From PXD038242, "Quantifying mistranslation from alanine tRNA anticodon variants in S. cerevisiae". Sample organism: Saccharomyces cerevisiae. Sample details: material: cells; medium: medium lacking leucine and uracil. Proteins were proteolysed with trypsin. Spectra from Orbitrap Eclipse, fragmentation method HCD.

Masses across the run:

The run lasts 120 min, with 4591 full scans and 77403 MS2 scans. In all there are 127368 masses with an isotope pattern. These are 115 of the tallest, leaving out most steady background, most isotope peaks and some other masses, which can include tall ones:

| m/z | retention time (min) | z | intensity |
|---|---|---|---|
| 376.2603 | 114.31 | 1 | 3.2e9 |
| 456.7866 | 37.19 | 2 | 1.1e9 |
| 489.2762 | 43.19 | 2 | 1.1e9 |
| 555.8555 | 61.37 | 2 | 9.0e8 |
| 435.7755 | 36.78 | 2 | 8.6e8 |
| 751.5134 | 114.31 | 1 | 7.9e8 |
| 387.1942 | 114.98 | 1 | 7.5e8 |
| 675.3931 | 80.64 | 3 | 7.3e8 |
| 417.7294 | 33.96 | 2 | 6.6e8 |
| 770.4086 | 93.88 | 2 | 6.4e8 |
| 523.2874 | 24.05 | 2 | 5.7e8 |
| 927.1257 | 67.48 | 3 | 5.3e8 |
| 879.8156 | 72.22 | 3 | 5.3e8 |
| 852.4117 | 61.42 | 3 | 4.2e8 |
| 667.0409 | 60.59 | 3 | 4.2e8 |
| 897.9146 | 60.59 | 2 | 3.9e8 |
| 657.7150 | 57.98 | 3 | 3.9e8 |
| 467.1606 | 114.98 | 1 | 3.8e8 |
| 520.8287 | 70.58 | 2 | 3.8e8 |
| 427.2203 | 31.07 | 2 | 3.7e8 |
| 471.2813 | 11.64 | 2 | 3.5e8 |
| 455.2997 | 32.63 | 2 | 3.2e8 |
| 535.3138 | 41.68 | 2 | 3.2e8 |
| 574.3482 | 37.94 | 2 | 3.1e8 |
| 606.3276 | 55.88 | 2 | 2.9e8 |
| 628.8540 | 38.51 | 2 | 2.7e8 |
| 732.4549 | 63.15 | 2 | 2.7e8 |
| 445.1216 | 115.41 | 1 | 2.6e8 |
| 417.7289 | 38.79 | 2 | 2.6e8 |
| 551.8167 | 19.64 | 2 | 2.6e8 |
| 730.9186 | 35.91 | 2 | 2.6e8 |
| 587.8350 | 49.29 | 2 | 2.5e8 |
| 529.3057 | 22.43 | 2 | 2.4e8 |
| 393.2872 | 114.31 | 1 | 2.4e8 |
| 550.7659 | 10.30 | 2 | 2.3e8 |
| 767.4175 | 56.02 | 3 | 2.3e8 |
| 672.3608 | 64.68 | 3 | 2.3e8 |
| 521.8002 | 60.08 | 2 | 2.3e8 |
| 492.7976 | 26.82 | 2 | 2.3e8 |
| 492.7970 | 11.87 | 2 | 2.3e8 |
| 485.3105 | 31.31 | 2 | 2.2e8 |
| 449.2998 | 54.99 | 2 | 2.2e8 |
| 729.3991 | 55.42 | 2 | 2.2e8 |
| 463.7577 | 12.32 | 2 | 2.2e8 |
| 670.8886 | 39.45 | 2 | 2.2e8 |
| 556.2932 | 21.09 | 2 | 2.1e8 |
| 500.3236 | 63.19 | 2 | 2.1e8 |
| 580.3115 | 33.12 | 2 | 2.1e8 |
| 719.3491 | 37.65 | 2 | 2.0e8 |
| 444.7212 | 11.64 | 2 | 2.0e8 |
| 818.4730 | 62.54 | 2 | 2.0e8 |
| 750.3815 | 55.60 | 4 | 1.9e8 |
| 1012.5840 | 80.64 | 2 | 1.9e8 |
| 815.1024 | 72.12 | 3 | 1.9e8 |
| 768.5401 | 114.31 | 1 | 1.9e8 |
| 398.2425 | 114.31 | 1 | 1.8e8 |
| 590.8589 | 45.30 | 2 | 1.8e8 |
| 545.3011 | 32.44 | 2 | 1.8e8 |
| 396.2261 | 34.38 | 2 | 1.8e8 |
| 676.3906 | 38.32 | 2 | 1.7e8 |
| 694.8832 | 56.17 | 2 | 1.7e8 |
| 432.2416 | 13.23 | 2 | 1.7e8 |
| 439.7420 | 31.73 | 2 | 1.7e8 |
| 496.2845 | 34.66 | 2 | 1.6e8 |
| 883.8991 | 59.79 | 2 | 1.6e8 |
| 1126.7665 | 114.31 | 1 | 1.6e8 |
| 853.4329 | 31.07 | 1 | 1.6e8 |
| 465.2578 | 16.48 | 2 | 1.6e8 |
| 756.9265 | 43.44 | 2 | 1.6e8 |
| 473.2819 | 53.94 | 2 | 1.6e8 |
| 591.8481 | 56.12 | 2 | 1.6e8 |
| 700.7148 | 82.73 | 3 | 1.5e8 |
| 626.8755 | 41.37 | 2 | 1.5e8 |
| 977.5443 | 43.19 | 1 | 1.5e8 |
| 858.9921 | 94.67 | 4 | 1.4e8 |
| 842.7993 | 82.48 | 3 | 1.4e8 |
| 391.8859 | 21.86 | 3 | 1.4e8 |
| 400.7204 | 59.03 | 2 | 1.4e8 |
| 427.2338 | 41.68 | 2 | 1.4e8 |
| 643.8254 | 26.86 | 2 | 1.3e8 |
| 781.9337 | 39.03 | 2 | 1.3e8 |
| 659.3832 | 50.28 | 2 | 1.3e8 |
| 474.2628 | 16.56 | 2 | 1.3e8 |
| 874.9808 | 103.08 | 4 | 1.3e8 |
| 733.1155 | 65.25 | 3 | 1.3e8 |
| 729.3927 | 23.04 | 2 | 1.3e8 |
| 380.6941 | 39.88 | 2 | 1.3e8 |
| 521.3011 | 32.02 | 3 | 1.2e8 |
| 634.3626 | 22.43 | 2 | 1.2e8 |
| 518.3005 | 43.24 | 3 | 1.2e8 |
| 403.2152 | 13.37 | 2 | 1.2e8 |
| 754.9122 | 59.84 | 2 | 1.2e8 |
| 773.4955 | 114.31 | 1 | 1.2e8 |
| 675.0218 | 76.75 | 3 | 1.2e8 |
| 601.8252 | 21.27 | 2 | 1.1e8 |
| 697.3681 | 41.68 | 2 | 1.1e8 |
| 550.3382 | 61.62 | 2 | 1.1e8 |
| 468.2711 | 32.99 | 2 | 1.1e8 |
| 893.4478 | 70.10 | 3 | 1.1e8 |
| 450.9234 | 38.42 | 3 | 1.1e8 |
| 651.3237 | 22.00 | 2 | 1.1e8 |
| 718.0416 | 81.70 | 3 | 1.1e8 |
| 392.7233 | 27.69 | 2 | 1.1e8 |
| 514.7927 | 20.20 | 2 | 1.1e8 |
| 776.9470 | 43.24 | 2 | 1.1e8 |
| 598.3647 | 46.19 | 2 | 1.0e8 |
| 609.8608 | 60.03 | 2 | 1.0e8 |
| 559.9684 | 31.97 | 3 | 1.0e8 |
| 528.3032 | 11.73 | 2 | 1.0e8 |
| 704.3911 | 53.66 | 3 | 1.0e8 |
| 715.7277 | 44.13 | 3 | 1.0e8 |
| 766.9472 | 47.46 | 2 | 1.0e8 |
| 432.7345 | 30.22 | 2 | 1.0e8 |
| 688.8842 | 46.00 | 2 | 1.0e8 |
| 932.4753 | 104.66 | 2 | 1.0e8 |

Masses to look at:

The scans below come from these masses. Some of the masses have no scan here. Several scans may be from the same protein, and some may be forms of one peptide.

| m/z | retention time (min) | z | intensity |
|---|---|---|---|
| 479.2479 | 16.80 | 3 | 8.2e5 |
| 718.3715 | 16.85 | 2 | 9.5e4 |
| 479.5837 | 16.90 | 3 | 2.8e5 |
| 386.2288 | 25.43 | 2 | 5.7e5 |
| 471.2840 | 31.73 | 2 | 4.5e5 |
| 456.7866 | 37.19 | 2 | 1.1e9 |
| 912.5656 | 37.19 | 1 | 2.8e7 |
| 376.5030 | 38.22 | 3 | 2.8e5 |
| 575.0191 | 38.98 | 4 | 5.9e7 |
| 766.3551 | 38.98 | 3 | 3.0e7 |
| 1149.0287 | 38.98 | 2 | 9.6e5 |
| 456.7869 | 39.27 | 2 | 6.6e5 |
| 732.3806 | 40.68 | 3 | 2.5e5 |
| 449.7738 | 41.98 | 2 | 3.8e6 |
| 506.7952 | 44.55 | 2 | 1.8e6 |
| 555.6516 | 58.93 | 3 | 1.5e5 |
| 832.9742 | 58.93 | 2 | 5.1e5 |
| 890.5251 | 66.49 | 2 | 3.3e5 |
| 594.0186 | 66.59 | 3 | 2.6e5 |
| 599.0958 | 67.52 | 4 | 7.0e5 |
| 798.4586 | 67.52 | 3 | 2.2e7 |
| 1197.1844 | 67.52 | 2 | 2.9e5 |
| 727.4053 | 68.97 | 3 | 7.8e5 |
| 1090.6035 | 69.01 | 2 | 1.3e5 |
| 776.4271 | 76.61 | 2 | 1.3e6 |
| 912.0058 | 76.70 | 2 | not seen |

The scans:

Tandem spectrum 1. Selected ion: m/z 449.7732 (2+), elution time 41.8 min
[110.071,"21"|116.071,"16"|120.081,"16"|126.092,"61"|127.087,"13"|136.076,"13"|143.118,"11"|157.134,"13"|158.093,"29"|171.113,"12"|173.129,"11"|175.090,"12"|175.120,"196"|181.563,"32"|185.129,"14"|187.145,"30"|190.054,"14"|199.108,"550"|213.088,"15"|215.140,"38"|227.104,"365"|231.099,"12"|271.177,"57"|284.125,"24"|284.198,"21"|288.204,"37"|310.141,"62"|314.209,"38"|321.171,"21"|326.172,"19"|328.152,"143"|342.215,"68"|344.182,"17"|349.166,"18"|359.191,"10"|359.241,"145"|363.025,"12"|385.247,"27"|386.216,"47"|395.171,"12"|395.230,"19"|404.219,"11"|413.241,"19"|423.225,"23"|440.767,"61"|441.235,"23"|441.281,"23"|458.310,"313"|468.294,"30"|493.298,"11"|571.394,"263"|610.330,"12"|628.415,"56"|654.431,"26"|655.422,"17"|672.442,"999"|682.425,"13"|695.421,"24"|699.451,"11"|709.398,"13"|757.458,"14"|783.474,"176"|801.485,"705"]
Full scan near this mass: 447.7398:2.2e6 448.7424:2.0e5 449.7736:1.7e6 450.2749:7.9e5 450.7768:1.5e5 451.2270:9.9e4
Labelled peaks: 175.120 [y1 +R], 288.204 [y2 +L], 359.241 [y3 +A], 458.310 [y4 +V], 571.394 [y5 +L], 672.442 [y6 +T], 801.485 [y7 +E], 227.104 [b2 +PE], 328.152 [b3 +T], 441.235 [b4 +L], 158.093 [y1-NH3], 271.177 [y2-NH3], 342.215 [y3-NH3], 441.281 [y4-NH3], 654.431 [y6-H2O], 655.422 [y6-NH3], 783.474 [y7-H2O], 310.141 [b3-H2O], 423.225 [b4-H2O], 199.108 [a2], 413.241 [a4], 440.767 [parent-H2O^2], 143.118 [int. VA-CO], 157.134 [int. AL-CO], 171.113 [int. VA], 185.129 [int. AL], 187.145 [int. TL-CO], 213.088 [int. ET-H2O], 215.140 [int. TL], 231.099 [int. ET], 284.198 [int. LVA], 314.209 [int. TLV], 326.172 [int. ETL-H2O], 344.182 [int. ETL], 385.247 [int. TLVA]
Best hit: PETLVALR - almost certain

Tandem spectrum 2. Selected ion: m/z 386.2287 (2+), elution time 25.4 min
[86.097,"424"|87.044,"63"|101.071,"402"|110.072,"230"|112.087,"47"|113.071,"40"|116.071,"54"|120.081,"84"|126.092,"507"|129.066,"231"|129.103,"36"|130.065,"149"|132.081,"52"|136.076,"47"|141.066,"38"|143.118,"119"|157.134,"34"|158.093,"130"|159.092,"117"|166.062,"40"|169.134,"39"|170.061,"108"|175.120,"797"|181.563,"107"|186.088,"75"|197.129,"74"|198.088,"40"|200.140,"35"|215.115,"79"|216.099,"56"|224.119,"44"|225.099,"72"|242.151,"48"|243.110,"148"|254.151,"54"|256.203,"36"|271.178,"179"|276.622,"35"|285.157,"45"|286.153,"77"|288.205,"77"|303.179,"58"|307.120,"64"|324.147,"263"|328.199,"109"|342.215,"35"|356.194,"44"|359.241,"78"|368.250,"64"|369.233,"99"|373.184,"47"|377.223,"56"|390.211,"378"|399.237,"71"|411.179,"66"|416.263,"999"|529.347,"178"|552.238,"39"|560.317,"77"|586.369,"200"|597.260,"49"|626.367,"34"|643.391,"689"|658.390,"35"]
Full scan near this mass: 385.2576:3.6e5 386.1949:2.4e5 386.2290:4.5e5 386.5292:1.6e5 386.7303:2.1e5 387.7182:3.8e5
Labelled peaks: 175.120 [y1 +R], 288.205 [y2 +L], 359.241 [y3 +A], 416.263 [y4 +G], 529.347 [y5 +I], 586.369 [y6 +G], 643.391 [y7 +G], 129.066 [b2 +GA], 186.088 [b3 +G], 243.110 [b4 +G], 356.194 [b5 +I], 271.178 [y2-NH3], 342.215 [y3-NH3], 399.237 [y4-NH3], 626.367 [y7-NH3], 225.099 [b4-H2O], 101.071 [a2], 158.093 [a3], 215.115 [a4], 328.199 [a5], 377.223 [parent-H2O^2], 242.151 [int. IGA], 285.157 [int. GGIG], 86.097 [L/I immonium], 112.087 [R-NH3 immonium]
Best hit: GAGGIGALR - almost certain

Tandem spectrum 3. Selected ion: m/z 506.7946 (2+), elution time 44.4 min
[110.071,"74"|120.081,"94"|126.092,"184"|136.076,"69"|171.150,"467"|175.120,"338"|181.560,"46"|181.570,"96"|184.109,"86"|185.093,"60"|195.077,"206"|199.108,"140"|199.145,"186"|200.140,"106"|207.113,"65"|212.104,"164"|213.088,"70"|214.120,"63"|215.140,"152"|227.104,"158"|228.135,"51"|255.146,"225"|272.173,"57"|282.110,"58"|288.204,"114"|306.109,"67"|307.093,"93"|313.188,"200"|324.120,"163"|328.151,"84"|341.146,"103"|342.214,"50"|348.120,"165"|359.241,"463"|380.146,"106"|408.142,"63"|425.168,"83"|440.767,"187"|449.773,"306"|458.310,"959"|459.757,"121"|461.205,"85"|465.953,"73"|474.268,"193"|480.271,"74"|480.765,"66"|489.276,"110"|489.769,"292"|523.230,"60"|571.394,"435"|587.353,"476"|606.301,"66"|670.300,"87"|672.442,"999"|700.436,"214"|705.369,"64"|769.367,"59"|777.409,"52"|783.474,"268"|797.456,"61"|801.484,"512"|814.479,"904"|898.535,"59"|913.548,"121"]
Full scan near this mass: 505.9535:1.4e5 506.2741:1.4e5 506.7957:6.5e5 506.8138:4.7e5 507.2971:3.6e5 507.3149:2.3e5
Relative to scan 1, the neutral mass is about 114.04 Da heavier. Recurring here: that scan's y1, y2, y3, y4, y5, y6 and y7. Shifted by that mass: scan 1's b2 to 341.146 (b3 here).
Labelled peaks: 175.120 [y1 +R], 288.204 [y2 +L], 359.241 [y3 +A], 458.310 [y4 +V], 571.394 [y5 +L], 672.442 [y6 +T], 801.484 [y7 +E], 898.535 [y8 +P], 449.773 [y8^2], 212.104 [b2 +NP], 341.146 [b3 +E], 342.214 [y3-NH3], 783.474 [y7-H2O], 440.767 [y8-H2O^2], 195.077 [b2-NH3], 324.120 [b3-NH3], 425.168 [b4-NH3], 184.109 [a2], 199.108 [int. PE-CO], 215.140 [int. TL], 227.104 [int. PE], 328.151 [int. PET]
Best hit: NPETLVALR - almost certain

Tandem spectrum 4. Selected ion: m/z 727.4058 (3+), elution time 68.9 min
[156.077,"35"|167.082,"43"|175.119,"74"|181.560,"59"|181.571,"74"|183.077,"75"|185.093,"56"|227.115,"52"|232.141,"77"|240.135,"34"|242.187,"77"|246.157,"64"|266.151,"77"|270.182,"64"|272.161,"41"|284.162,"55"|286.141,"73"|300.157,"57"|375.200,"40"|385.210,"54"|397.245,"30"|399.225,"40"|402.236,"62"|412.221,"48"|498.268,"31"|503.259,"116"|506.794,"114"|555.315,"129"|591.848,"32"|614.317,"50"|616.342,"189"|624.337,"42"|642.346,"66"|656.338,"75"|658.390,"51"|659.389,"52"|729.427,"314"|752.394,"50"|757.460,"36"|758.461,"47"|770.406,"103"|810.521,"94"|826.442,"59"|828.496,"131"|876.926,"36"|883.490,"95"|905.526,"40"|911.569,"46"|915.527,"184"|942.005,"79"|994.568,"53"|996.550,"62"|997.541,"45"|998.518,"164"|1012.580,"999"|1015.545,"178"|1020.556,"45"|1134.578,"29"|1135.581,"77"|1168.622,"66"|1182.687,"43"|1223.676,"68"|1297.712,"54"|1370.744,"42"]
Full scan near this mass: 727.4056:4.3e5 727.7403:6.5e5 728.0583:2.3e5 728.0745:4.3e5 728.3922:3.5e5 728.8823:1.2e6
Labelled peaks: 175.119 [y1 +R], 246.157 [y2 +A], 375.200 [y3 +E], 503.259 [y4 +Q], 616.342 [y5 +L], 729.427 [y6 +L], 828.496 [y7 +V], 915.527 [y8 +S], 1012.580 [y9 +P], 506.794 [y9^2], 1182.687 [y10 +K[+42.0106]], 591.848 [y10^2], 1297.712 [y11 +D], 270.182 [b2 +K[+42.0106]V], 385.210 [b3 +D], 555.315 [b4 +K[+42.0106]], 642.346 [b5 +S], 770.406 [b6 +Q], 883.490 [b7 +L], 998.518 [b8 +D], 1168.622 [b9 +K[+42.0106]], 994.568 [y9-H2O], 996.550 [y17-H2O^2], 624.337 [b5-H2O], 752.394 [b6-H2O], 242.187 [a2], 167.082 [int. PS-H2O], 185.093 [int. PS], 266.151 [int. PSV-H2O], 284.162 [int. PSV], 286.141 [int. DK[+42.0106]], 397.245 [int. PSVL], 399.225 [int. LDK[+42.0106]]
Best hit: K[+42.0106]VDK[+42.0106]SQLDK[+42.0106]PSVLLQEAR - highly likely

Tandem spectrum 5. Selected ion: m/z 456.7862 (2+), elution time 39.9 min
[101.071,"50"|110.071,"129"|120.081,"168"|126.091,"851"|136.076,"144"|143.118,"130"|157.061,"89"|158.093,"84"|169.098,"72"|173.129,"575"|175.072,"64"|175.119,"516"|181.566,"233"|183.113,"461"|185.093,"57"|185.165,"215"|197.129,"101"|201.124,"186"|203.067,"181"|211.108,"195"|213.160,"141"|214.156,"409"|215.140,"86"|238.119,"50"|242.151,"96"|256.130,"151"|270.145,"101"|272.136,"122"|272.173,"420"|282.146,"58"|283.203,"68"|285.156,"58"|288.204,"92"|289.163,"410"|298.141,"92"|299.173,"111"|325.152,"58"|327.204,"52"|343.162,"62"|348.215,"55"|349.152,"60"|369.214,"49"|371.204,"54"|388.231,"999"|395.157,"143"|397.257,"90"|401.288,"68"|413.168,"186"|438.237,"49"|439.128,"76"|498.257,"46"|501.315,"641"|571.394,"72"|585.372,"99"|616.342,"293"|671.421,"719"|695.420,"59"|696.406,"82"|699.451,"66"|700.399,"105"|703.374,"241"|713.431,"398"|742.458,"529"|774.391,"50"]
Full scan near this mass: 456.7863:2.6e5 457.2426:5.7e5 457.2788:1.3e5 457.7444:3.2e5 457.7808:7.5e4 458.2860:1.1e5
Labelled peaks: 175.119 [y1 +R], 501.315 [y4 +NIV], 671.421 [y6 +GL], 742.458 [y7 +A], 242.151 [b2 +K[+42.0106]A], 299.173 [b3 +G], 158.093 [y1-NH3], 282.146 [b3-NH3], 143.118 [a1], 214.156 [a2], 285.156 [int. GLN], 327.204 [int. NIV], 126.091 [K(ac)-NH3 immonium]
Best hit: K[+42.0106]AGLNIVR - highly likely

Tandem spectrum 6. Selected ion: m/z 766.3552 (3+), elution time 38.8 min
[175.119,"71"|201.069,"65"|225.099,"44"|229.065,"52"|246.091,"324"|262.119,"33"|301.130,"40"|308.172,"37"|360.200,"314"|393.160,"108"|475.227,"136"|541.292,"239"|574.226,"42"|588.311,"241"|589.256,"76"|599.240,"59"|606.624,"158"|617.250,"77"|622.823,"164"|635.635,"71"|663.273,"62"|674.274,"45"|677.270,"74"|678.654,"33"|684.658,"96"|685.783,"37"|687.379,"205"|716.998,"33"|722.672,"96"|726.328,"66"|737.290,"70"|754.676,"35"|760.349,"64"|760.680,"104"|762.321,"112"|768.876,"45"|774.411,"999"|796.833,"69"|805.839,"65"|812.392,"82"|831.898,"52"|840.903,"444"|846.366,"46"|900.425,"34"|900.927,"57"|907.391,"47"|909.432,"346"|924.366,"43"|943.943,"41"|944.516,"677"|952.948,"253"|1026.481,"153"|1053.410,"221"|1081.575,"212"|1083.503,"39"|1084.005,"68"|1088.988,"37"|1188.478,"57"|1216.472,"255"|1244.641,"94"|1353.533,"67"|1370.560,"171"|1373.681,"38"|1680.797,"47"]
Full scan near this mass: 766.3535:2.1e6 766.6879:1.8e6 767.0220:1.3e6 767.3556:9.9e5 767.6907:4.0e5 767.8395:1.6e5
Labelled peaks: 175.119 [y1 +R], 360.200 [y3 +NA], 475.227 [y4 +D], 588.311 [y5 +I], 687.379 [y6 +V], 774.411 [y7 +S], 944.516 [y8 +K[+42.0106]], 1081.575 [y9 +H], 541.292 [y9^2], 1244.641 [y10 +Y], 622.823 [y10^2], 1373.681 [y11 +E], 768.876 [y12^2 +Y], 812.392 [y13^2 +S], 1680.797 [y14 +G], 840.903 [y14^2], 909.432 [y15^2 +H], 952.948 [y16^2 +S], 635.635 [y16^3], 1026.481 [y17^2 +F], 684.658 [y17^3], 1083.503 [y18^2 +N], 722.672 [y18^3], 246.091 [b2 +MN], 393.160 [b3 +F], 617.250 [b5 +SH], 674.274 [b6 +G], 924.366 [b8 +SY], 1053.410 [b9 +E], 1216.472 [b10 +Y], 1353.533 [b11 +H], 677.270 [b11^2], 762.321 [b12^2 +K[+42.0106]], 805.839 [b13^2 +S], 831.898 [y14-H2O^2], 900.425 [y15-H2O^2], 900.927 [y15-NH3^2], 943.943 [y16-H2O^2], 229.065 [b2-NH3], 599.240 [b5-H2O], 796.833 [b13-H2O^2], 846.366 [b14-H2O^2], 589.256 [a5], 1188.478 [a10], 760.349 [parent-H2O^3], 760.680 [parent-NH3^3], 225.099 [int. SH], 262.119 [int. NF], 301.130 [int. YH], 308.172 [int. HK[+42.0106]], 1084.005 [y18^2+i]
Best hit: MNFSHGSYEYHK[+42.0106]SVIDNAR - almost certain

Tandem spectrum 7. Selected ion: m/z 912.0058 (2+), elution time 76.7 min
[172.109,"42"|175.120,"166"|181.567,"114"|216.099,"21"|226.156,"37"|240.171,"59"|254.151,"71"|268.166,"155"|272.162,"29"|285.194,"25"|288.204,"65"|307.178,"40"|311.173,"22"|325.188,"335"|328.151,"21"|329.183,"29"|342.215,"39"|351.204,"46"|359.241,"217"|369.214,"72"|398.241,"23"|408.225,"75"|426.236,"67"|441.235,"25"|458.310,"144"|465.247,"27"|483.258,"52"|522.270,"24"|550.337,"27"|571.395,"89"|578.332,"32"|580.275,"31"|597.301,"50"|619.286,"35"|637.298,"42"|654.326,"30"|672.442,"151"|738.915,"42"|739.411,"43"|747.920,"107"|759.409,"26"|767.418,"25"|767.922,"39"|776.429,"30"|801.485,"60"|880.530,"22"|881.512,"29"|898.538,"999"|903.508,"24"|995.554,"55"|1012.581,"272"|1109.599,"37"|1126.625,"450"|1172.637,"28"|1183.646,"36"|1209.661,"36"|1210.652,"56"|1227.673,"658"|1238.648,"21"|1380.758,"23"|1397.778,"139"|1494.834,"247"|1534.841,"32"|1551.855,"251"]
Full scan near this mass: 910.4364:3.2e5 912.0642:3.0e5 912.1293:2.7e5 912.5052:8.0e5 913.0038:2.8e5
Compared with scan 3, the neutral mass is about 810.42 Da heavier. Shared peaks include that scan's y1, y2, y3, y4, y5, y6, y7 and y8.
Labelled peaks: 175.120 [y1 +R], 288.204 [y2 +L], 359.241 [y3 +A], 458.310 [y4 +V], 571.395 [y5 +L], 672.442 [y6 +T], 801.485 [y7 +E], 898.538 [y8 +P], 1012.581 [y9 +N], 1126.625 [y10 +N], 1227.673 [y11 +T], 1397.778 [y12 +K[+42.0106]], 1494.834 [y13 +P], 747.920 [y13^2], 1551.855 [y14 +G], 776.429 [y14^2], 272.162 [b3 +GTI], 329.183 [b4 +G], 426.236 [b5 +P], 342.215 [y3-NH3], 880.530 [y8-H2O], 881.512 [y8-NH3], 995.554 [y9-NH3], 1109.599 [y10-NH3], 1209.661 [y11-H2O], 1210.652 [y11-NH3], 1380.758 [y12-NH3], 738.915 [y13-H2O^2], 739.411 [y13-NH3^2], 1534.841 [y14-NH3], 767.418 [y14-H2O^2], 767.922 [y14-NH3^2], 254.151 [b3-H2O], 311.173 [b4-H2O], 408.225 [b5-H2O], 578.332 [b6-H2O], 759.409 [b15-H2O^2], 398.241 [a5], 216.099 [int. TN], 240.171 [int. PK[+42.0106]-CO], 268.166 [int. PK[+42.0106]], 325.188 [int. GPK[+42.0106]], 328.151 [int. PET], 351.204 [int. PK[+42.0106]T-H2O], 369.214 [int. PK[+42.0106]T], 441.235 [int. PETL], 483.258 [int. PK[+42.0106]TN], 597.301 [int. PK[+42.0106]TNN]
Best hit: GTIGPK[+42.0106]TNNPETLVALR - almost certain

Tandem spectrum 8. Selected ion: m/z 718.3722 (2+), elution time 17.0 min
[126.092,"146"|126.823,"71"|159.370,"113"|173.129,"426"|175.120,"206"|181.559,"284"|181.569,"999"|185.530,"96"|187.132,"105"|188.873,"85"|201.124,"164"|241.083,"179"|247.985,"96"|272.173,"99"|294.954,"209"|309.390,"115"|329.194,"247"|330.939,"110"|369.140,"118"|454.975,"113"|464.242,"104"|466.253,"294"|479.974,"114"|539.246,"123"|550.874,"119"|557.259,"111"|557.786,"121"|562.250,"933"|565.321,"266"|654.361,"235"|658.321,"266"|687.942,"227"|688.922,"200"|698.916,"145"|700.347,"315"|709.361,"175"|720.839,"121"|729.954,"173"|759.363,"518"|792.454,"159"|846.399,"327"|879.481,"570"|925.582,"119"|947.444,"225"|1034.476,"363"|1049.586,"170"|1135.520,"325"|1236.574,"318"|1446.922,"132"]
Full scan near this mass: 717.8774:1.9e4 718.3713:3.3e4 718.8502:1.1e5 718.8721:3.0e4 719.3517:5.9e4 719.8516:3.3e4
Labelled peaks: 175.120 [y1 +R], 272.173 [y2 +P], 329.194 [y3 +G], 466.253 [y4 +H], 565.321 [y5 +V], 792.454 [y7 +QV], 879.481 [y8 +S], 1049.586 [y9 +K[+42.0106]], 557.259 [b4], 241.083 [b2-H2O], 369.140 [b3-H2O], 539.246 [b4-H2O], 709.361 [parent-H2O^2], 126.092 [K(ac)-NH3 immonium]
Best hit: EEQK[+42.0106]SQVVHGPR - almost certain
Likely interfering peptide: SITTSTSPEQTER [z=2] - 201.124 [b2], 759.363 [y6], 846.399 [y7], 947.444 [y8], 1034.476 [y9], 1135.520 [y10], 1236.574 [y11]

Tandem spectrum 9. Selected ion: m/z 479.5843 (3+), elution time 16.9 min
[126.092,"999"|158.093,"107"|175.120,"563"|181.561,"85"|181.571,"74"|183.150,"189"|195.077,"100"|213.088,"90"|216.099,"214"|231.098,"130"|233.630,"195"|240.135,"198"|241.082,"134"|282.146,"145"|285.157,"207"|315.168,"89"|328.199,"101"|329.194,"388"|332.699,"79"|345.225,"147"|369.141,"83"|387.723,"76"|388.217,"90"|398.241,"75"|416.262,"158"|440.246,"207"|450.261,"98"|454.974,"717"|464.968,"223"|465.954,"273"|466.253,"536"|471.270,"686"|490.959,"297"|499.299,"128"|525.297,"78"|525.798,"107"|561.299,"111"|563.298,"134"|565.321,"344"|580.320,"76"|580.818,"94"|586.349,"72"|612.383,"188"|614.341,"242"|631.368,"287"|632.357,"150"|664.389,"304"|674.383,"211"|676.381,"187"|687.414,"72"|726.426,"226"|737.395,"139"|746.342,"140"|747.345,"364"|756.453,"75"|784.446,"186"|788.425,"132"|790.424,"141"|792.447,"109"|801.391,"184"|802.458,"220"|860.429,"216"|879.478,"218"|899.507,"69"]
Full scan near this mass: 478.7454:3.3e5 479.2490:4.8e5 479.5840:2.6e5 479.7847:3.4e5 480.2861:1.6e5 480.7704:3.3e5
Labelled peaks: 175.120 [y1 +R], 329.194 [y3 +GP], 466.253 [y4 +H], 233.630 [y4^2], 565.321 [y5 +V], 664.389 [y6 +V], 332.699 [y6^2], 792.447 [y7 +Q], 879.478 [y8 +S], 440.246 [y8^2], 525.297 [y9^2 +K[+42.0106]], 158.093 [y1-NH3], 388.217 [y7-NH3^2], 580.320 [y10-H2O^2], 580.818 [y10-NH3^2], 241.082 [b2-H2O], 369.141 [b3-H2O], 231.098 [a2], 315.168 [int. SQV], 126.092 [K(ac)-NH3 immonium], 525.798 [y9^2+i]
Best hit: EEQK[+42.0106]SQVVHGPR as its M+1 isotope - almost certain

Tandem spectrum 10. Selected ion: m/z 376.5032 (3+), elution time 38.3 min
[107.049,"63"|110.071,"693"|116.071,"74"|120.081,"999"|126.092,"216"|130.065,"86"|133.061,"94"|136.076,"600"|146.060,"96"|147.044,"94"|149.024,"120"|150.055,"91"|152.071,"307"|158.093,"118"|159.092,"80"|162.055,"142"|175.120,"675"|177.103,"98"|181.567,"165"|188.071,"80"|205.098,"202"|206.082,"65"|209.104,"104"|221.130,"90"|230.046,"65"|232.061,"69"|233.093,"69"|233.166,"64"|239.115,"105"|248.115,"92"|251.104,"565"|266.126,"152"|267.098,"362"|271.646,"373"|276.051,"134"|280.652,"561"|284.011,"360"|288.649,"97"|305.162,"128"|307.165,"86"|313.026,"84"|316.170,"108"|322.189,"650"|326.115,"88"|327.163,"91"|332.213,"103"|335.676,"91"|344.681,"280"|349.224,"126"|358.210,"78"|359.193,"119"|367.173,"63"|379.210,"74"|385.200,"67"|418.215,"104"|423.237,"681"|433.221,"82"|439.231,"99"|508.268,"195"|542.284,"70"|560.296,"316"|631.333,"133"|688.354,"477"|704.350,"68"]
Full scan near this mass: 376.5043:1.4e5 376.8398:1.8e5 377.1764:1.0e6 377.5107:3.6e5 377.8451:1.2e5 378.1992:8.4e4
Labelled peaks: nothing assigned
Best hit: not identified

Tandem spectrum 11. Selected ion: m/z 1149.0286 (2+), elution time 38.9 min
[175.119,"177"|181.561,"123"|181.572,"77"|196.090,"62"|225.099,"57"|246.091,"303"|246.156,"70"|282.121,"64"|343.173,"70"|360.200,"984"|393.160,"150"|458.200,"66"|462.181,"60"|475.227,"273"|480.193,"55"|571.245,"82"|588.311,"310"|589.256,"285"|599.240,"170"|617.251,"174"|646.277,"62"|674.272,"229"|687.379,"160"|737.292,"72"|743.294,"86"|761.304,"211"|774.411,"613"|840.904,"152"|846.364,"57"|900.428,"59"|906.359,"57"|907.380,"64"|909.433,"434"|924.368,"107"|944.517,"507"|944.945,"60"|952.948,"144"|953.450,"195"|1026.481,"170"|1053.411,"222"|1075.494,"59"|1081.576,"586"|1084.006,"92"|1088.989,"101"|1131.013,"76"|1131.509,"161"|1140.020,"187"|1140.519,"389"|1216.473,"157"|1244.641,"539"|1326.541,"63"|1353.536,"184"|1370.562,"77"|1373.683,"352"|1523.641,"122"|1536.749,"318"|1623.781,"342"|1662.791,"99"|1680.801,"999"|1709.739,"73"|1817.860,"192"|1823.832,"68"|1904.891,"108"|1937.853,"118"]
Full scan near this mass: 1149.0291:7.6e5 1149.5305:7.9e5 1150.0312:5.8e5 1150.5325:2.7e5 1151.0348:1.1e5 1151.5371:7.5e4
Same neutral mass as scan 6, at another charge and at about the same time. The peaks in common include scan 6's y9, y10, y11, y14, y14^2, y15^2, y16^2 and y17^2.
Labelled peaks: 175.119 [y1 +R], 246.156 [y2 +A], 360.200 [y3 +N], 475.227 [y4 +D], 588.311 [y5 +I], 687.379 [y6 +V], 774.411 [y7 +S], 944.517 [y8 +K[+42.0106]], 1081.576 [y9 +H], 1244.641 [y10 +Y], 1373.683 [y11 +E], 1536.749 [y12 +Y], 1623.781 [y13 +S], 1680.801 [y14 +G], 840.904 [y14^2], 1817.860 [y15 +H], 909.433 [y15^2], 1904.891 [y16 +S], 952.948 [y16^2], 1026.481 [y17^2 +F], 246.091 [b2 +MN], 393.160 [b3 +F], 480.193 [b4 +S], 617.251 [b5 +H], 674.272 [b6 +G], 761.304 [b7 +S], 924.368 [b8 +Y], 1053.411 [b9 +E], 1216.473 [b10 +Y], 1353.536 [b11 +H], 1523.641 [b12 +K[+42.0106]], 1709.739 [b14 +SV], 1937.853 [b16 +ID], 343.173 [y3-NH3], 458.200 [y4-NH3], 1662.791 [y14-H2O], 900.428 [y15-H2O^2], 462.181 [b4-H2O], 599.240 [b5-H2O], 743.294 [b7-H2O], 906.359 [b8-H2O], 846.364 [b14-H2O^2], 589.256 [a5], 646.277 [a6], 1140.020 [parent-H2O^2], 1140.519 [parent-NH3^2], 225.099 [int. SH], 282.121 [int. SHG], 953.450 [y16^2+i]
Best hit: MNFSHGSYEYHK[+42.0106]SVIDNAR - almost certain

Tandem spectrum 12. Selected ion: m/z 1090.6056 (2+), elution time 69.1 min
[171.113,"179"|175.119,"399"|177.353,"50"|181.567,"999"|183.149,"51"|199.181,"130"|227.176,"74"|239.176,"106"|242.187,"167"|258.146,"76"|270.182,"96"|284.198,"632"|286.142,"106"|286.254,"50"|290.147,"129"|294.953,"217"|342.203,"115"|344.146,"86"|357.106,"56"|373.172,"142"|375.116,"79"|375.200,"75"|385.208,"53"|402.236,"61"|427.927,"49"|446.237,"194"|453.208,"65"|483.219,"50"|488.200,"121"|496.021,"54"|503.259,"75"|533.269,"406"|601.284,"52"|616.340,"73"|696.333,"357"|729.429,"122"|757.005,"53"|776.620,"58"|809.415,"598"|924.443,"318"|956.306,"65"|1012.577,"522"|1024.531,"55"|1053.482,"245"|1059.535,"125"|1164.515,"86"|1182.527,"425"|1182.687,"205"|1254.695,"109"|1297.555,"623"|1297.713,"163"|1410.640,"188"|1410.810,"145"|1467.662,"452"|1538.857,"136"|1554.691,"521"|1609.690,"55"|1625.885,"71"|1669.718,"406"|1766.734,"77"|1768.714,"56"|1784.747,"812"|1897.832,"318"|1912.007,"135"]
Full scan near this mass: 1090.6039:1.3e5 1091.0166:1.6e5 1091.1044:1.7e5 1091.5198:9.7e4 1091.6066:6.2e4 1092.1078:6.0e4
The same neutral mass as scan 4, at another charge and at about the same time. Shared peaks include scan 4's y1, y3, y4, y5, y6, y9, y10 and y11.
Labelled peaks: 175.119 [y1 +R], 375.200 [y3 +EA], 503.259 [y4 +Q], 616.340 [y5 +L], 729.429 [y6 +L], 1012.577 [y9 +PSV], 1182.687 [y10 +K[+42.0106]], 1297.713 [y11 +D], 1410.810 [y12 +L], 1538.857 [y13 +Q], 1625.885 [y14 +S], 270.182 [b2 +K[+42.0106]V], 385.208 [b3 +D], 242.187 [a2]
Best hit: K[+42.0106]VDK[+42.0106]SQLDK[+42.0106]PSVLLQEAR - highly likely

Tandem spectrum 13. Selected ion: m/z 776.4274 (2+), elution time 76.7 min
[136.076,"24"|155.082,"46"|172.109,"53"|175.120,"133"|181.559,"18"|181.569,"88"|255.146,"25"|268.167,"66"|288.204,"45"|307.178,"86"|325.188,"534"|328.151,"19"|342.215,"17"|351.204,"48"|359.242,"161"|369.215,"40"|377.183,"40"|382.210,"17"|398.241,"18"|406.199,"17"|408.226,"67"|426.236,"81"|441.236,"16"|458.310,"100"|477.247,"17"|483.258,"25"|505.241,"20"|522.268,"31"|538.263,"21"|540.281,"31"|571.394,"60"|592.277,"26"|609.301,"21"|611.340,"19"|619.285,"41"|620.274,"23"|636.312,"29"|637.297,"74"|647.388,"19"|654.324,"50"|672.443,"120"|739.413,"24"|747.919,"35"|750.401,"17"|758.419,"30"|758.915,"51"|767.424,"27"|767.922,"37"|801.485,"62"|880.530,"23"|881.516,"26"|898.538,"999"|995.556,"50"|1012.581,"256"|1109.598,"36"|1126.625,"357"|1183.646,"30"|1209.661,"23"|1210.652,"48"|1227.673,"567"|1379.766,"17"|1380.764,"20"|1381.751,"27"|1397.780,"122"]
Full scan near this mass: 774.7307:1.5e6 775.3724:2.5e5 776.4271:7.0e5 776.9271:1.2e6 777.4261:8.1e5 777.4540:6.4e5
Relative to scan 7, this peptide measures about 271.16 Da lighter. Shared peaks include scan 7's y6, y7, y8, y9, y10, y11, y12 and y13^2. Shifted by that mass: scan 7's b5 to 155.082 (b2 here).
Labelled peaks: 175.120 [y1 +R], 288.204 [y2 +L], 359.242 [y3 +A], 458.310 [y4 +V], 571.394 [y5 +L], 672.443 [y6 +T], 801.485 [y7 +E], 898.538 [y8 +P], 1012.581 [y9 +N], 1126.625 [y10 +N], 1227.673 [y11 +T], 1397.780 [y12 +K[+42.0106]], 747.919 [y13^2 +P], 155.082 [b2 +GP], 325.188 [b3 +K[+42.0106]], 426.236 [b4 +T], 540.281 [b5 +N], 654.324 [b6 +N], 342.215 [y3-NH3], 880.530 [y8-H2O], 881.516 [y8-NH3], 995.556 [y9-NH3], 1109.598 [y10-NH3], 1209.661 [y11-H2O], 1210.652 [y11-NH3], 1379.766 [y12-H2O], 1380.764 [y12-NH3], 739.413 [y13-NH3^2], 307.178 [b3-H2O], 408.226 [b4-H2O], 522.268 [b5-H2O], 636.312 [b6-H2O], 637.297 [b6-NH3], 398.241 [a4], 767.424 [parent-H2O^2], 767.922 [parent-NH3^2], 268.167 [int. PK[+42.0106]], 328.151 [int. PET], 351.204 [int. PK[+42.0106]T-H2O], 369.215 [int. PK[+42.0106]T], 441.236 [int. PETL], 483.258 [int. PK[+42.0106]TN], 611.340 [int. PETLVA]
Best hit: GPK[+42.0106]TNNPETLVALR - highly likely

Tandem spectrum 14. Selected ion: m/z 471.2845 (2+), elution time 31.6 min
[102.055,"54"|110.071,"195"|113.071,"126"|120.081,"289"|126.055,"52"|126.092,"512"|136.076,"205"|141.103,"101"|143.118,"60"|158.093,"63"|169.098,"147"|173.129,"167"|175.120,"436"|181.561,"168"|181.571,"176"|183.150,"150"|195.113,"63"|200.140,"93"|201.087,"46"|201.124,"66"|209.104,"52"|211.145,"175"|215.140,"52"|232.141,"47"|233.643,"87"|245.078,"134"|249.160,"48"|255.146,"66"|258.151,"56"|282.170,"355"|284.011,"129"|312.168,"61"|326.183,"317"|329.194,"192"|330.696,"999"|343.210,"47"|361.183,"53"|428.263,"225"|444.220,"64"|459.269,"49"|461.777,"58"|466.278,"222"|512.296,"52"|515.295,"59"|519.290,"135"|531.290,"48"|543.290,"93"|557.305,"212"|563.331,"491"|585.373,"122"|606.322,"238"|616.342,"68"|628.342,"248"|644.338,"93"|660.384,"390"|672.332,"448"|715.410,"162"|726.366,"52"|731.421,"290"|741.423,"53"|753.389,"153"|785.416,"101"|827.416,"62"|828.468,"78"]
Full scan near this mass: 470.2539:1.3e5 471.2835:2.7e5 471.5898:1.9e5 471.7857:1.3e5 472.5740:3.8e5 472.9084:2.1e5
Labelled peaks: 175.120 [y1 +R], 466.278 [y4 +PPP], 233.643 [y4^2], 563.331 [y5 +P], 282.170 [y5^2], 660.384 [y6 +P], 330.696 [y6^2], 731.421 [y7 +A], 828.468 [y8 +P], 211.145 [b2 +LP], 158.093 [y1-NH3], 255.146 [y2-NH3], 183.150 [a2]
Best hit: LPAPPPPPR - almost certain

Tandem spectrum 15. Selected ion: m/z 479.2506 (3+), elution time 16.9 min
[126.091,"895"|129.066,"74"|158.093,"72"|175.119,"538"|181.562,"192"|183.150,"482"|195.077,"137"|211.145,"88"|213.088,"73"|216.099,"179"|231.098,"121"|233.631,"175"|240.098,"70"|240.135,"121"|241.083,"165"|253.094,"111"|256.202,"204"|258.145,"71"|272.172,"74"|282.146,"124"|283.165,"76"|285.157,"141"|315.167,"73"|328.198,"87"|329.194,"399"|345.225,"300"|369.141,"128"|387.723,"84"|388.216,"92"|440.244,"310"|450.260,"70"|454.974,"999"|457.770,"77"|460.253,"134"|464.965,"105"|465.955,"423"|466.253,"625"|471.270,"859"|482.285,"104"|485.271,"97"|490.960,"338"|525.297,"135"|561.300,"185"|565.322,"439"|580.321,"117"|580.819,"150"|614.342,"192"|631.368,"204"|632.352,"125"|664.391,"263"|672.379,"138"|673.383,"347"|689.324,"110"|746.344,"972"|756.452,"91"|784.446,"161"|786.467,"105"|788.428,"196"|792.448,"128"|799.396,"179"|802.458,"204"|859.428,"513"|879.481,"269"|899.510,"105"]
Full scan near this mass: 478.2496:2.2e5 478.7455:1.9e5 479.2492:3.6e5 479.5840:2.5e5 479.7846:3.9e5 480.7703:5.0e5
The same neutral mass as scan 8, in a different charge state and at about the same time. Recurring here: that scan's y1, y2, y3, y4, y5, y7 and y8.
Labelled peaks: 175.119 [y1 +R], 272.172 [y2 +P], 329.194 [y3 +G], 466.253 [y4 +H], 233.631 [y4^2], 565.322 [y5 +V], 283.165 [y5^2], 664.391 [y6 +V], 792.448 [y7 +Q], 879.481 [y8 +S], 440.244 [y8^2], 525.297 [y9^2 +K[+42.0106]], 158.093 [y1-NH3], 388.216 [y7-NH3^2], 580.321 [y10-H2O^2], 580.819 [y10-NH3^2], 241.083 [b2-H2O], 369.141 [b3-H2O], 231.098 [a2], 315.167 [int. SQV], 485.271 [int. K[+42.0106]SQV], 126.091 [K(ac)-NH3 immonium]
Best hit: EEQK[+42.0106]SQVVHGPR - almost certain

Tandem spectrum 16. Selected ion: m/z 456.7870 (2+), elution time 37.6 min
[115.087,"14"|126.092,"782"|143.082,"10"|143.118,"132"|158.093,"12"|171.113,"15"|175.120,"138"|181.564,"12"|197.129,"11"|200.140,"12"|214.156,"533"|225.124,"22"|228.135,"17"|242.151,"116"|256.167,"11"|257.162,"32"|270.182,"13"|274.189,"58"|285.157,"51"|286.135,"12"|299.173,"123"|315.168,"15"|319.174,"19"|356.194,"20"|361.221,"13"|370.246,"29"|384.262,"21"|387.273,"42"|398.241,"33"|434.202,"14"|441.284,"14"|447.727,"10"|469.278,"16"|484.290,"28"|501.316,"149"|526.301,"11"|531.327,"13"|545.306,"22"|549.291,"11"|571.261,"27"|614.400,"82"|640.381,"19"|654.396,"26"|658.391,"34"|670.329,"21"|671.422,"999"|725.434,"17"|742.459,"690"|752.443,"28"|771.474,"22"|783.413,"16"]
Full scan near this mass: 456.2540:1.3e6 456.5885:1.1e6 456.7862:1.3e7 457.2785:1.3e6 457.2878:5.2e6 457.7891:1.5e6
The same precursor as scan 5, but 2 min earlier. Recurring here: that scan's b2, b3, y1, y4, y6 and y7.
Labelled peaks: 175.120 [y1 +R], 274.189 [y2 +V], 387.273 [y3 +I], 501.316 [y4 +N], 614.400 [y5 +L], 671.422 [y6 +G], 742.459 [y7 +A], 242.151 [b2 +K[+42.0106]A], 299.173 [b3 +G], 526.301 [b5 +LN], 158.093 [y1-NH3], 257.162 [y2-NH3], 370.246 [y3-NH3], 484.290 [y4-NH3], 654.396 [y6-NH3], 725.434 [y7-NH3], 225.124 [b2-NH3], 361.221 [b7-NH3^2], 143.118 [a1], 214.156 [a2], 171.113 [int. GL], 200.140 [int. LN-CO], 228.135 [int. LN], 285.157 [int. GLN], 356.194 [int. AGLN], 398.241 [int. GLNI], 126.092 [K(ac)-NH3 immonium]
Best hit: K[+42.0106]AGLNIVR - highly likely; [+42.0106]-KAGLNIVR - less likely
Positional isomers that this scan does not fully resolve.

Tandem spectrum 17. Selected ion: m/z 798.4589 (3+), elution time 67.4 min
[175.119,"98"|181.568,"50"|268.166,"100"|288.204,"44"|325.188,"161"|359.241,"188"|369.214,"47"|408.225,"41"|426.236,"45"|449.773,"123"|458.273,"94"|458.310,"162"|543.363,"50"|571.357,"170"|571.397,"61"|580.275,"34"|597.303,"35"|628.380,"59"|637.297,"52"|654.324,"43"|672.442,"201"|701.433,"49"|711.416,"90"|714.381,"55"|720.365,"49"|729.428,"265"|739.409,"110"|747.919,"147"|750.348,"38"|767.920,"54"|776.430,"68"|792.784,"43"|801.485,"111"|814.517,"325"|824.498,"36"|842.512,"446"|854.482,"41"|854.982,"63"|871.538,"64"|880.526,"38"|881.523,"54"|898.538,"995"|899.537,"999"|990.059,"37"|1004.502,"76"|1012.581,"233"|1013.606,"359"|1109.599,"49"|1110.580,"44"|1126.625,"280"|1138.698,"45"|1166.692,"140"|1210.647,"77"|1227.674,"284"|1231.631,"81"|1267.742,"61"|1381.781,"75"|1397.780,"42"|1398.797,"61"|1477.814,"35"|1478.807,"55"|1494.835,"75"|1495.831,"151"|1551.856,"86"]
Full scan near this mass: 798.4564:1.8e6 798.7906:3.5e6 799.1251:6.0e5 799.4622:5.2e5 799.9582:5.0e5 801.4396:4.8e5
Relative to scan 7, this peptide measures about 570.36 Da heavier. Shared peaks include that scan's y9, y10, y11, y12, y13, y13^2, y14 and y14^2. Shifted by that mass: that scan's b3 to 842.512 (b8 here), b4 to 899.537 (b9 here).
Labelled peaks: 175.119 [y1 +R], 288.204 [y2 +L], 359.241 [y3 +A], 458.310 [y4 +V], 571.397 [y5 +L], 672.442 [y6 +T], 801.485 [y7 +E], 898.538 [y8 +P], 449.773 [y8^2], 1012.581 [y9 +N], 1126.625 [y10 +N], 1227.674 [y11 +T], 1397.780 [y12 +K[+42.0106]], 1494.835 [y13 +P], 747.919 [y13^2], 1551.856 [y14 +G], 776.430 [y14^2], 458.273 [b4], 571.357 [b5 +I], 628.380 [b6 +G], 729.428 [b7 +T], 842.512 [b8 +I], 899.537 [b9 +G], 1166.692 [b11 +PK[+42.0106]], 1267.742 [b12 +T], 1381.781 [b13 +N], 1495.831 [b14 +N], 880.526 [y8-H2O], 1109.599 [y10-NH3], 1210.647 [y11-NH3], 767.920 [y14-NH3^2], 711.416 [b7-H2O], 824.498 [b8-H2O], 881.523 [b9-H2O], 1477.814 [b14-H2O], 1478.807 [b14-NH3], 739.409 [b14-H2O^2], 543.363 [a5], 701.433 [a7], 814.517 [a8], 871.538 [a9], 1138.698 [a11], 792.784 [parent-NH3^3], 268.166 [int. PK[+42.0106]], 325.188 [int. GPK[+42.0106]], 369.214 [int. PK[+42.0106]T], 426.236 [int. GPK[+42.0106]T], 597.303 [int. PK[+42.0106]TNN]
Best hit: RTSIIGTIGPK[+42.0106]TNNPETLVALR - almost certain

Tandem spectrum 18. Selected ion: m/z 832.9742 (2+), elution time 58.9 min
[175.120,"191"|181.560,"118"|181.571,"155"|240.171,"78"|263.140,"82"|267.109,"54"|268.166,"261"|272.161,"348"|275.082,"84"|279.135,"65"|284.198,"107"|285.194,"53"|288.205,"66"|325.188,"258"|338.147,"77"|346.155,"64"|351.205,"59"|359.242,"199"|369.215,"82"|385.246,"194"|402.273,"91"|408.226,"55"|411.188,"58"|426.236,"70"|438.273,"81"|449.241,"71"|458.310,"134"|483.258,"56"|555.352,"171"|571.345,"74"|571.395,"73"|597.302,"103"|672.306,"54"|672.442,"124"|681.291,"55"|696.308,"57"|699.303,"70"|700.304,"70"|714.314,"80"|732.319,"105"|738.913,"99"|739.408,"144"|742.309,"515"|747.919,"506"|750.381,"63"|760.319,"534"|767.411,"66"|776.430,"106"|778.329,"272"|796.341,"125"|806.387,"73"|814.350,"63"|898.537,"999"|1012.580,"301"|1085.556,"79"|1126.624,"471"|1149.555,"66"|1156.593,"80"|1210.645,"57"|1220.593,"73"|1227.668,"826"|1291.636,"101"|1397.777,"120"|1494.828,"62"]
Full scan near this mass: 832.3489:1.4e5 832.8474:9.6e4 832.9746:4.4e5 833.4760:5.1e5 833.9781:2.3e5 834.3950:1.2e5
Compared with scan 13, this peptide measures about 113.09 Da heavier. Recurring here: scan 13's y5, y6, y8, y9, y10, y11, y12 and y13^2. Shifted by that mass: scan 13's b3 to 438.273 (b4 here), b6 to 767.411 (b7 here).
Labelled peaks: 175.120 [y1 +R], 288.205 [y2 +L], 359.242 [y3 +A], 458.310 [y4 +V], 571.395 [y5 +L], 672.442 [y6 +T], 898.537 [y8 +PE], 1012.580 [y9 +N], 1126.624 [y10 +N], 1227.668 [y11 +T], 1397.777 [y12 +K[+42.0106]], 1494.828 [y13 +P], 747.919 [y13^2], 776.430 [y14^2 +G], 268.166 [b3 +IGP], 438.273 [b4 +K[+42.0106]], 767.411 [b7 +TNN], 1210.645 [y11-NH3], 738.913 [y13-H2O^2], 739.408 [y13-NH3^2], 750.381 [b7-NH3], 240.171 [a3], 272.161 [int. K[+42.0106]T], 284.198 [int. LVA], 325.188 [int. GPK[+42.0106]], 351.205 [int. PK[+42.0106]T-H2O], 369.215 [int. PK[+42.0106]T], 385.246 [int. TLVA], 426.236 [int. GPK[+42.0106]T], 483.258 [int. PK[+42.0106]TN], 597.302 [int. PK[+42.0106]TNN]
Best hit: IGPK[+42.0106]TNNPETLVALR - almost certain

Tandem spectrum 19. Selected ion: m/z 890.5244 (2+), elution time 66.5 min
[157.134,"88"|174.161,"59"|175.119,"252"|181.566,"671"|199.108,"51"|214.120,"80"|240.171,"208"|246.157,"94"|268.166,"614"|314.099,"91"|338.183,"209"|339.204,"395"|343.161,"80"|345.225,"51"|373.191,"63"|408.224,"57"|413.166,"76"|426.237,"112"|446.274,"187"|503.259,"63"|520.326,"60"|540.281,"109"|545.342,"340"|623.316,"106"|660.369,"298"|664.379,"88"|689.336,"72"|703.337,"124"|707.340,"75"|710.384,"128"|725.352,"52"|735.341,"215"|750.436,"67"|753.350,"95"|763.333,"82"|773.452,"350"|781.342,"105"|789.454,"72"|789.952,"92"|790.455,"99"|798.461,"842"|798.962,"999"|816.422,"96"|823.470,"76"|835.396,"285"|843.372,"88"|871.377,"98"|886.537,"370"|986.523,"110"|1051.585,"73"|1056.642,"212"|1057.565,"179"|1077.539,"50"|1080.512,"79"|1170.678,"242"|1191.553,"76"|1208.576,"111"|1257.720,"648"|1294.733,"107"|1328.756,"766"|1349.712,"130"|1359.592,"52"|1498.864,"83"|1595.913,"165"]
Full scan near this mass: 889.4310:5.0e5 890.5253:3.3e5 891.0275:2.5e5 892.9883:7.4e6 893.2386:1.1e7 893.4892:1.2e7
Labelled peaks: 175.119 [y1 +R], 246.157 [y2 +A], 345.225 [y3 +V], 446.274 [y4 +T], 545.342 [y5 +V], 660.369 [y6 +D], 773.452 [y7 +I], 886.537 [y8 +I], 1056.642 [y9 +K[+42.0106]], 1170.678 [y10 +N], 1257.720 [y11 +S], 1328.756 [y12 +A], 1498.864 [y13 +K[+42.0106]], 1595.913 [y14 +P], 798.461 [y14^2], 789.454 [y14-H2O^2], 789.952 [y14-NH3^2], 157.134 [a2], 240.171 [int. PK[+42.0106]-CO], 268.166 [int. PK[+42.0106]], 339.204 [int. PK[+42.0106]A], 426.237 [int. PK[+42.0106]AS], 540.281 [int. PK[+42.0106]ASN], 710.384 [int. PK[+42.0106]ASNK[+42.0106]], 790.455 [y14-NH3^2+i], 798.962 [y14^2+i]
Best hit: ALPK[+42.0106]ASNK[+42.0106]IIDVTVAR - highly likely

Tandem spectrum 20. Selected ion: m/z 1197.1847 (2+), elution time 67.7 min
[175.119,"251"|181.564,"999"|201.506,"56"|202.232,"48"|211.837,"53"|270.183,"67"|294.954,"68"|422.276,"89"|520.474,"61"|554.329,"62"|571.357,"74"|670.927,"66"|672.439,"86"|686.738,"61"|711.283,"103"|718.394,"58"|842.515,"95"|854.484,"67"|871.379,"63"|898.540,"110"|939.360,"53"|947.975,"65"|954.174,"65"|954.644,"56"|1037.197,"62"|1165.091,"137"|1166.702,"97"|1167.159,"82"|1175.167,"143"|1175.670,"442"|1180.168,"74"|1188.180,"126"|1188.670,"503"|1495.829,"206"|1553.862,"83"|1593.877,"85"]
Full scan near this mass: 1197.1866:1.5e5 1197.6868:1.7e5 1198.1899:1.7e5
Same neutral mass as scan 17, in a different charge state and at about the same time. The peaks in common include that scan's b5, b8, b11, b14, y1, y6 and y8.
Labelled peaks: 175.119 [y1 +R], 672.439 [y6], 898.540 [y8 +PE], 571.357 [b5], 842.515 [b8 +GTI], 1166.702 [b11 +GPK[+42.0106]], 1495.829 [b14 +TNN], 554.329 [b5-NH3], 1188.180 [parent-H2O^2], 1188.670 [parent-NH3^2]
Best hit: RTSIIGTIGPK[+42.0106]TNNPETLVALR - highly likely

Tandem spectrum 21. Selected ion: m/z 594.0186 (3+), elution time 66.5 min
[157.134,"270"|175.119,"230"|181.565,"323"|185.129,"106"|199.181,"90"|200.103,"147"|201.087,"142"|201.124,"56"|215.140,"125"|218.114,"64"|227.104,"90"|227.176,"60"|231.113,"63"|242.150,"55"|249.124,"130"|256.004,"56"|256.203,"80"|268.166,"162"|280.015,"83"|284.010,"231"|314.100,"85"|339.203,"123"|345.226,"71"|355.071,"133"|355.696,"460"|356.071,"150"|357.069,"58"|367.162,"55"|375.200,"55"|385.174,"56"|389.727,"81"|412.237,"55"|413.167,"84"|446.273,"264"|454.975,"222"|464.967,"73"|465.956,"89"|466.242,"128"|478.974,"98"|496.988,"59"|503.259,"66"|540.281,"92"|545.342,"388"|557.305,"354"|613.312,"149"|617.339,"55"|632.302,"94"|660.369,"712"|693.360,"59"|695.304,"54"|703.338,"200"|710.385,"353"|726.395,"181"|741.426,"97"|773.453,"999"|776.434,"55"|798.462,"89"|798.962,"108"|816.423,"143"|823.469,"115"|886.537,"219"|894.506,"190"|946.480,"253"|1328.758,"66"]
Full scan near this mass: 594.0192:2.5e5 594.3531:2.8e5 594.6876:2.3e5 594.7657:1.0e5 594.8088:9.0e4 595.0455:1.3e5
Same neutral mass as scan 19, at another charge and at about the same time. The peaks in common include scan 19's y3, y4, y5, y6, y7, y8, y12 and y14^2.
Labelled peaks: 175.119 [y1 +R], 345.226 [y3 +VA], 446.273 [y4 +T], 545.342 [y5 +V], 660.369 [y6 +D], 773.453 [y7 +I], 886.537 [y8 +I], 1328.758 [y12], 798.462 [y14^2 +PK[+42.0106]], 185.129 [b2 +AL], 894.506 [b8], 741.426 [y13-NH3^2], 157.134 [a2], 339.203 [int. PK[+42.0106]A], 540.281 [int. PK[+42.0106]ASN], 710.385 [int. PK[+42.0106]ASNK[+42.0106]], 798.962 [y14^2+i]
Best hit: ALPK[+42.0106]ASNK[+42.0106]IIDVTVAR - highly likely

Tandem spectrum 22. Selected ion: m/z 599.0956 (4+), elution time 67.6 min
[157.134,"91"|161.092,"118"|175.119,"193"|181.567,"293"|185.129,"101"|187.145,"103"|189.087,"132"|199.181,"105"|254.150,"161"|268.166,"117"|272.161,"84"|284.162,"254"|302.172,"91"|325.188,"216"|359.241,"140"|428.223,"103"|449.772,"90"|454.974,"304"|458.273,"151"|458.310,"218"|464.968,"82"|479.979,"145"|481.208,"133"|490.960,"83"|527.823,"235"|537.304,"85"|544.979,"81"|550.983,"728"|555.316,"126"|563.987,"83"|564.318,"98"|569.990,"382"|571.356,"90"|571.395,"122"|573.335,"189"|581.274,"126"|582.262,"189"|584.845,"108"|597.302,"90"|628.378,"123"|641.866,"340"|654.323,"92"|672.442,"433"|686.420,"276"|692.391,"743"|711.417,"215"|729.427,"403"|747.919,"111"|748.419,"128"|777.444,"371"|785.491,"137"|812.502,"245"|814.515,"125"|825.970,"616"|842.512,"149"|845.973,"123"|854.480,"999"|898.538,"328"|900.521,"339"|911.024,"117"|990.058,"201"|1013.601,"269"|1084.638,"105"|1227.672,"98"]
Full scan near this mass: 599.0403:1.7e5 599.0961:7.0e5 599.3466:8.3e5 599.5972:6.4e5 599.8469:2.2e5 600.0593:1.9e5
The same neutral mass and time as scan 17, whose y3, y4, y5, y6, y8, y8^2, y11 and y13^2 are here too. So it is probably the same peptide, although on its own this scan gives no match.
Labelled peaks: nothing assigned
Best hit: unknown

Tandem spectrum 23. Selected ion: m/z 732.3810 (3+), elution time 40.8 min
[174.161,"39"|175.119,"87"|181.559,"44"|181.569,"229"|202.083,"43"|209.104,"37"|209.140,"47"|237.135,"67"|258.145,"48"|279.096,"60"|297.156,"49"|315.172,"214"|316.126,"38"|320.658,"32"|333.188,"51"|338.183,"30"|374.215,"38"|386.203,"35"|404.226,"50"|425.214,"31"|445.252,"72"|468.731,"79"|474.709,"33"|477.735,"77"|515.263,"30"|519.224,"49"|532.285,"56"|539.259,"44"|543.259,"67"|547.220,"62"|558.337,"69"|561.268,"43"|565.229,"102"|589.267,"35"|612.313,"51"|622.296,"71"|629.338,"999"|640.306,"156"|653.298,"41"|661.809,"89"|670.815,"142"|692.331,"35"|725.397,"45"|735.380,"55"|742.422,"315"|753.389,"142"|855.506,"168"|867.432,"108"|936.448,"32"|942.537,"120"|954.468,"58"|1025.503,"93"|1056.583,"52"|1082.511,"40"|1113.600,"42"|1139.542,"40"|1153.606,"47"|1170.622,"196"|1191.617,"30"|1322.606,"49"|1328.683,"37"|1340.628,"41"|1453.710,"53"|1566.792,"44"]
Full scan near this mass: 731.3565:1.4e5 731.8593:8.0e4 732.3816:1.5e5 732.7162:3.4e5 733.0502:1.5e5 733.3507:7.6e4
Labelled peaks: 175.119 [y1 +R], 333.188 [y3 +TG], 404.226 [y4 +A], 532.285 [y5 +Q], 629.338 [y6 +P], 315.172 [y6^2], 742.422 [y7 +L], 855.506 [y8 +L], 942.537 [y9 +S], 1056.583 [y10 +N], 1113.600 [y11 +G], 1170.622 [y12 +G], 1328.683 [y14 +SA], 237.135 [b2 +HV], 338.183 [b3 +T], 425.214 [b4 +S], 539.259 [b5 +N], 640.306 [b6 +T], 320.658 [b6^2], 753.389 [b7 +L], 867.432 [b8 +N], 954.468 [b9 +S], 477.735 [b9^2], 1025.503 [b10 +A], 1139.542 [b12 +GG], 1340.628 [b14 +NS], 670.815 [b14^2], 1453.710 [b15 +L], 1566.792 [b16 +L], 515.263 [y5-NH3], 612.313 [y6-NH3], 725.397 [y7-NH3], 1153.606 [y12-NH3], 622.296 [b6-H2O], 735.380 [b7-H2O], 936.448 [b9-H2O], 468.731 [b9-H2O^2], 561.268 [b12-H2O^2], 1322.606 [b14-H2O], 661.809 [b14-H2O^2], 209.140 [a2], 202.083 [int. SN], 297.156 [int. PQA], 316.126 [int. GGNS], 386.203 [int. LNSA]
Best hit: HVTSNTLNSAGGNSLLPQATGR - almost certain

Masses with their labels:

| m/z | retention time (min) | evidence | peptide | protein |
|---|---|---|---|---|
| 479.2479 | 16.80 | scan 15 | EEQK[+42.0106]SQVVHGPR | LAS17 |
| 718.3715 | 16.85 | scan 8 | EEQK[+42.0106]SQVVHGPR | LAS17 |
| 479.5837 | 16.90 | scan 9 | EEQK[+42.0106]SQVVHGPR as its M+1 isotope | LAS17 |
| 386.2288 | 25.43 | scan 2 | GAGGIGALR | LAS17 |
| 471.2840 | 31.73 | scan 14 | LPAPPPPPR | LAS17 |
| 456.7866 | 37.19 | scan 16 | K[+42.0106]AGLNIVR (site uncertain) | CDC19 |
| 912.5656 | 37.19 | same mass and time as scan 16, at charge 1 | K[+42.0106]AGLNIVR (site uncertain) | CDC19 |
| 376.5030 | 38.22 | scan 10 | no label | - |
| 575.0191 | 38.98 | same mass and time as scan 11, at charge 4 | MNFSHGSYEYHK[+42.0106]SVIDNAR | CDC19 |
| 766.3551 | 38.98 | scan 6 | MNFSHGSYEYHK[+42.0106]SVIDNAR | CDC19 |
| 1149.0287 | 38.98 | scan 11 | MNFSHGSYEYHK[+42.0106]SVIDNAR | CDC19 |
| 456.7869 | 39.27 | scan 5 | K[+42.0106]AGLNIVR | CDC19 |
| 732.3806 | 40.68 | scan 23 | HVTSNTLNSAGGNSLLPQATGR | LAS17 |
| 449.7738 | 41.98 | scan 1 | PETLVALR | CDC19 |
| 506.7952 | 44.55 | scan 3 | NPETLVALR | CDC19 |
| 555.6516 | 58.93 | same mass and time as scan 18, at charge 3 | IGPK[+42.0106]TNNPETLVALR | CDC19 |
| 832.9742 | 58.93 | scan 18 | IGPK[+42.0106]TNNPETLVALR | CDC19 |
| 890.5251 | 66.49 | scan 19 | ALPK[+42.0106]ASNK[+42.0106]IIDVTVAR | LAS17 |
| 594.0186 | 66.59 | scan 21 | ALPK[+42.0106]ASNK[+42.0106]IIDVTVAR | LAS17 |
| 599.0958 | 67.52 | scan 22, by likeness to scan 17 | RTSIIGTIGPK[+42.0106]TNNPETLVALR | CDC19 |
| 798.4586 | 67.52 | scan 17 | RTSIIGTIGPK[+42.0106]TNNPETLVALR | CDC19 |
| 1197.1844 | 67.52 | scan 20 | RTSIIGTIGPK[+42.0106]TNNPETLVALR | CDC19 |
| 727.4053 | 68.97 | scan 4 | K[+42.0106]VDK[+42.0106]SQLDK[+42.0106]PSVLLQEAR | LAS17 |
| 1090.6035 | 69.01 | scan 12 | K[+42.0106]VDK[+42.0106]SQLDK[+42.0106]PSVLLQEAR | LAS17 |
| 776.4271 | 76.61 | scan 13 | GPK[+42.0106]TNNPETLVALR | CDC19 |
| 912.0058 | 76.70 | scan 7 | GTIGPK[+42.0106]TNNPETLVALR | CDC19 |

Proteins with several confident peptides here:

- Scans 1, 3, 5, 6, 7, 11, 13, 16, 17, 18 and 20: 8 peptides of Pyruvate kinase 1 (CDC19, P00549). These scans cover residues 20-68 of its 500 residues.
- Scans 2, 4, 8, 9, 12, 14, 15, 19, 21 and 23: 6 peptides of Proline-rich protein LAS17 (LAS17, Q12446). These scans cover residues 15-30, 146-157, 341-349, 361-382 and 557-583 of its 633 residues.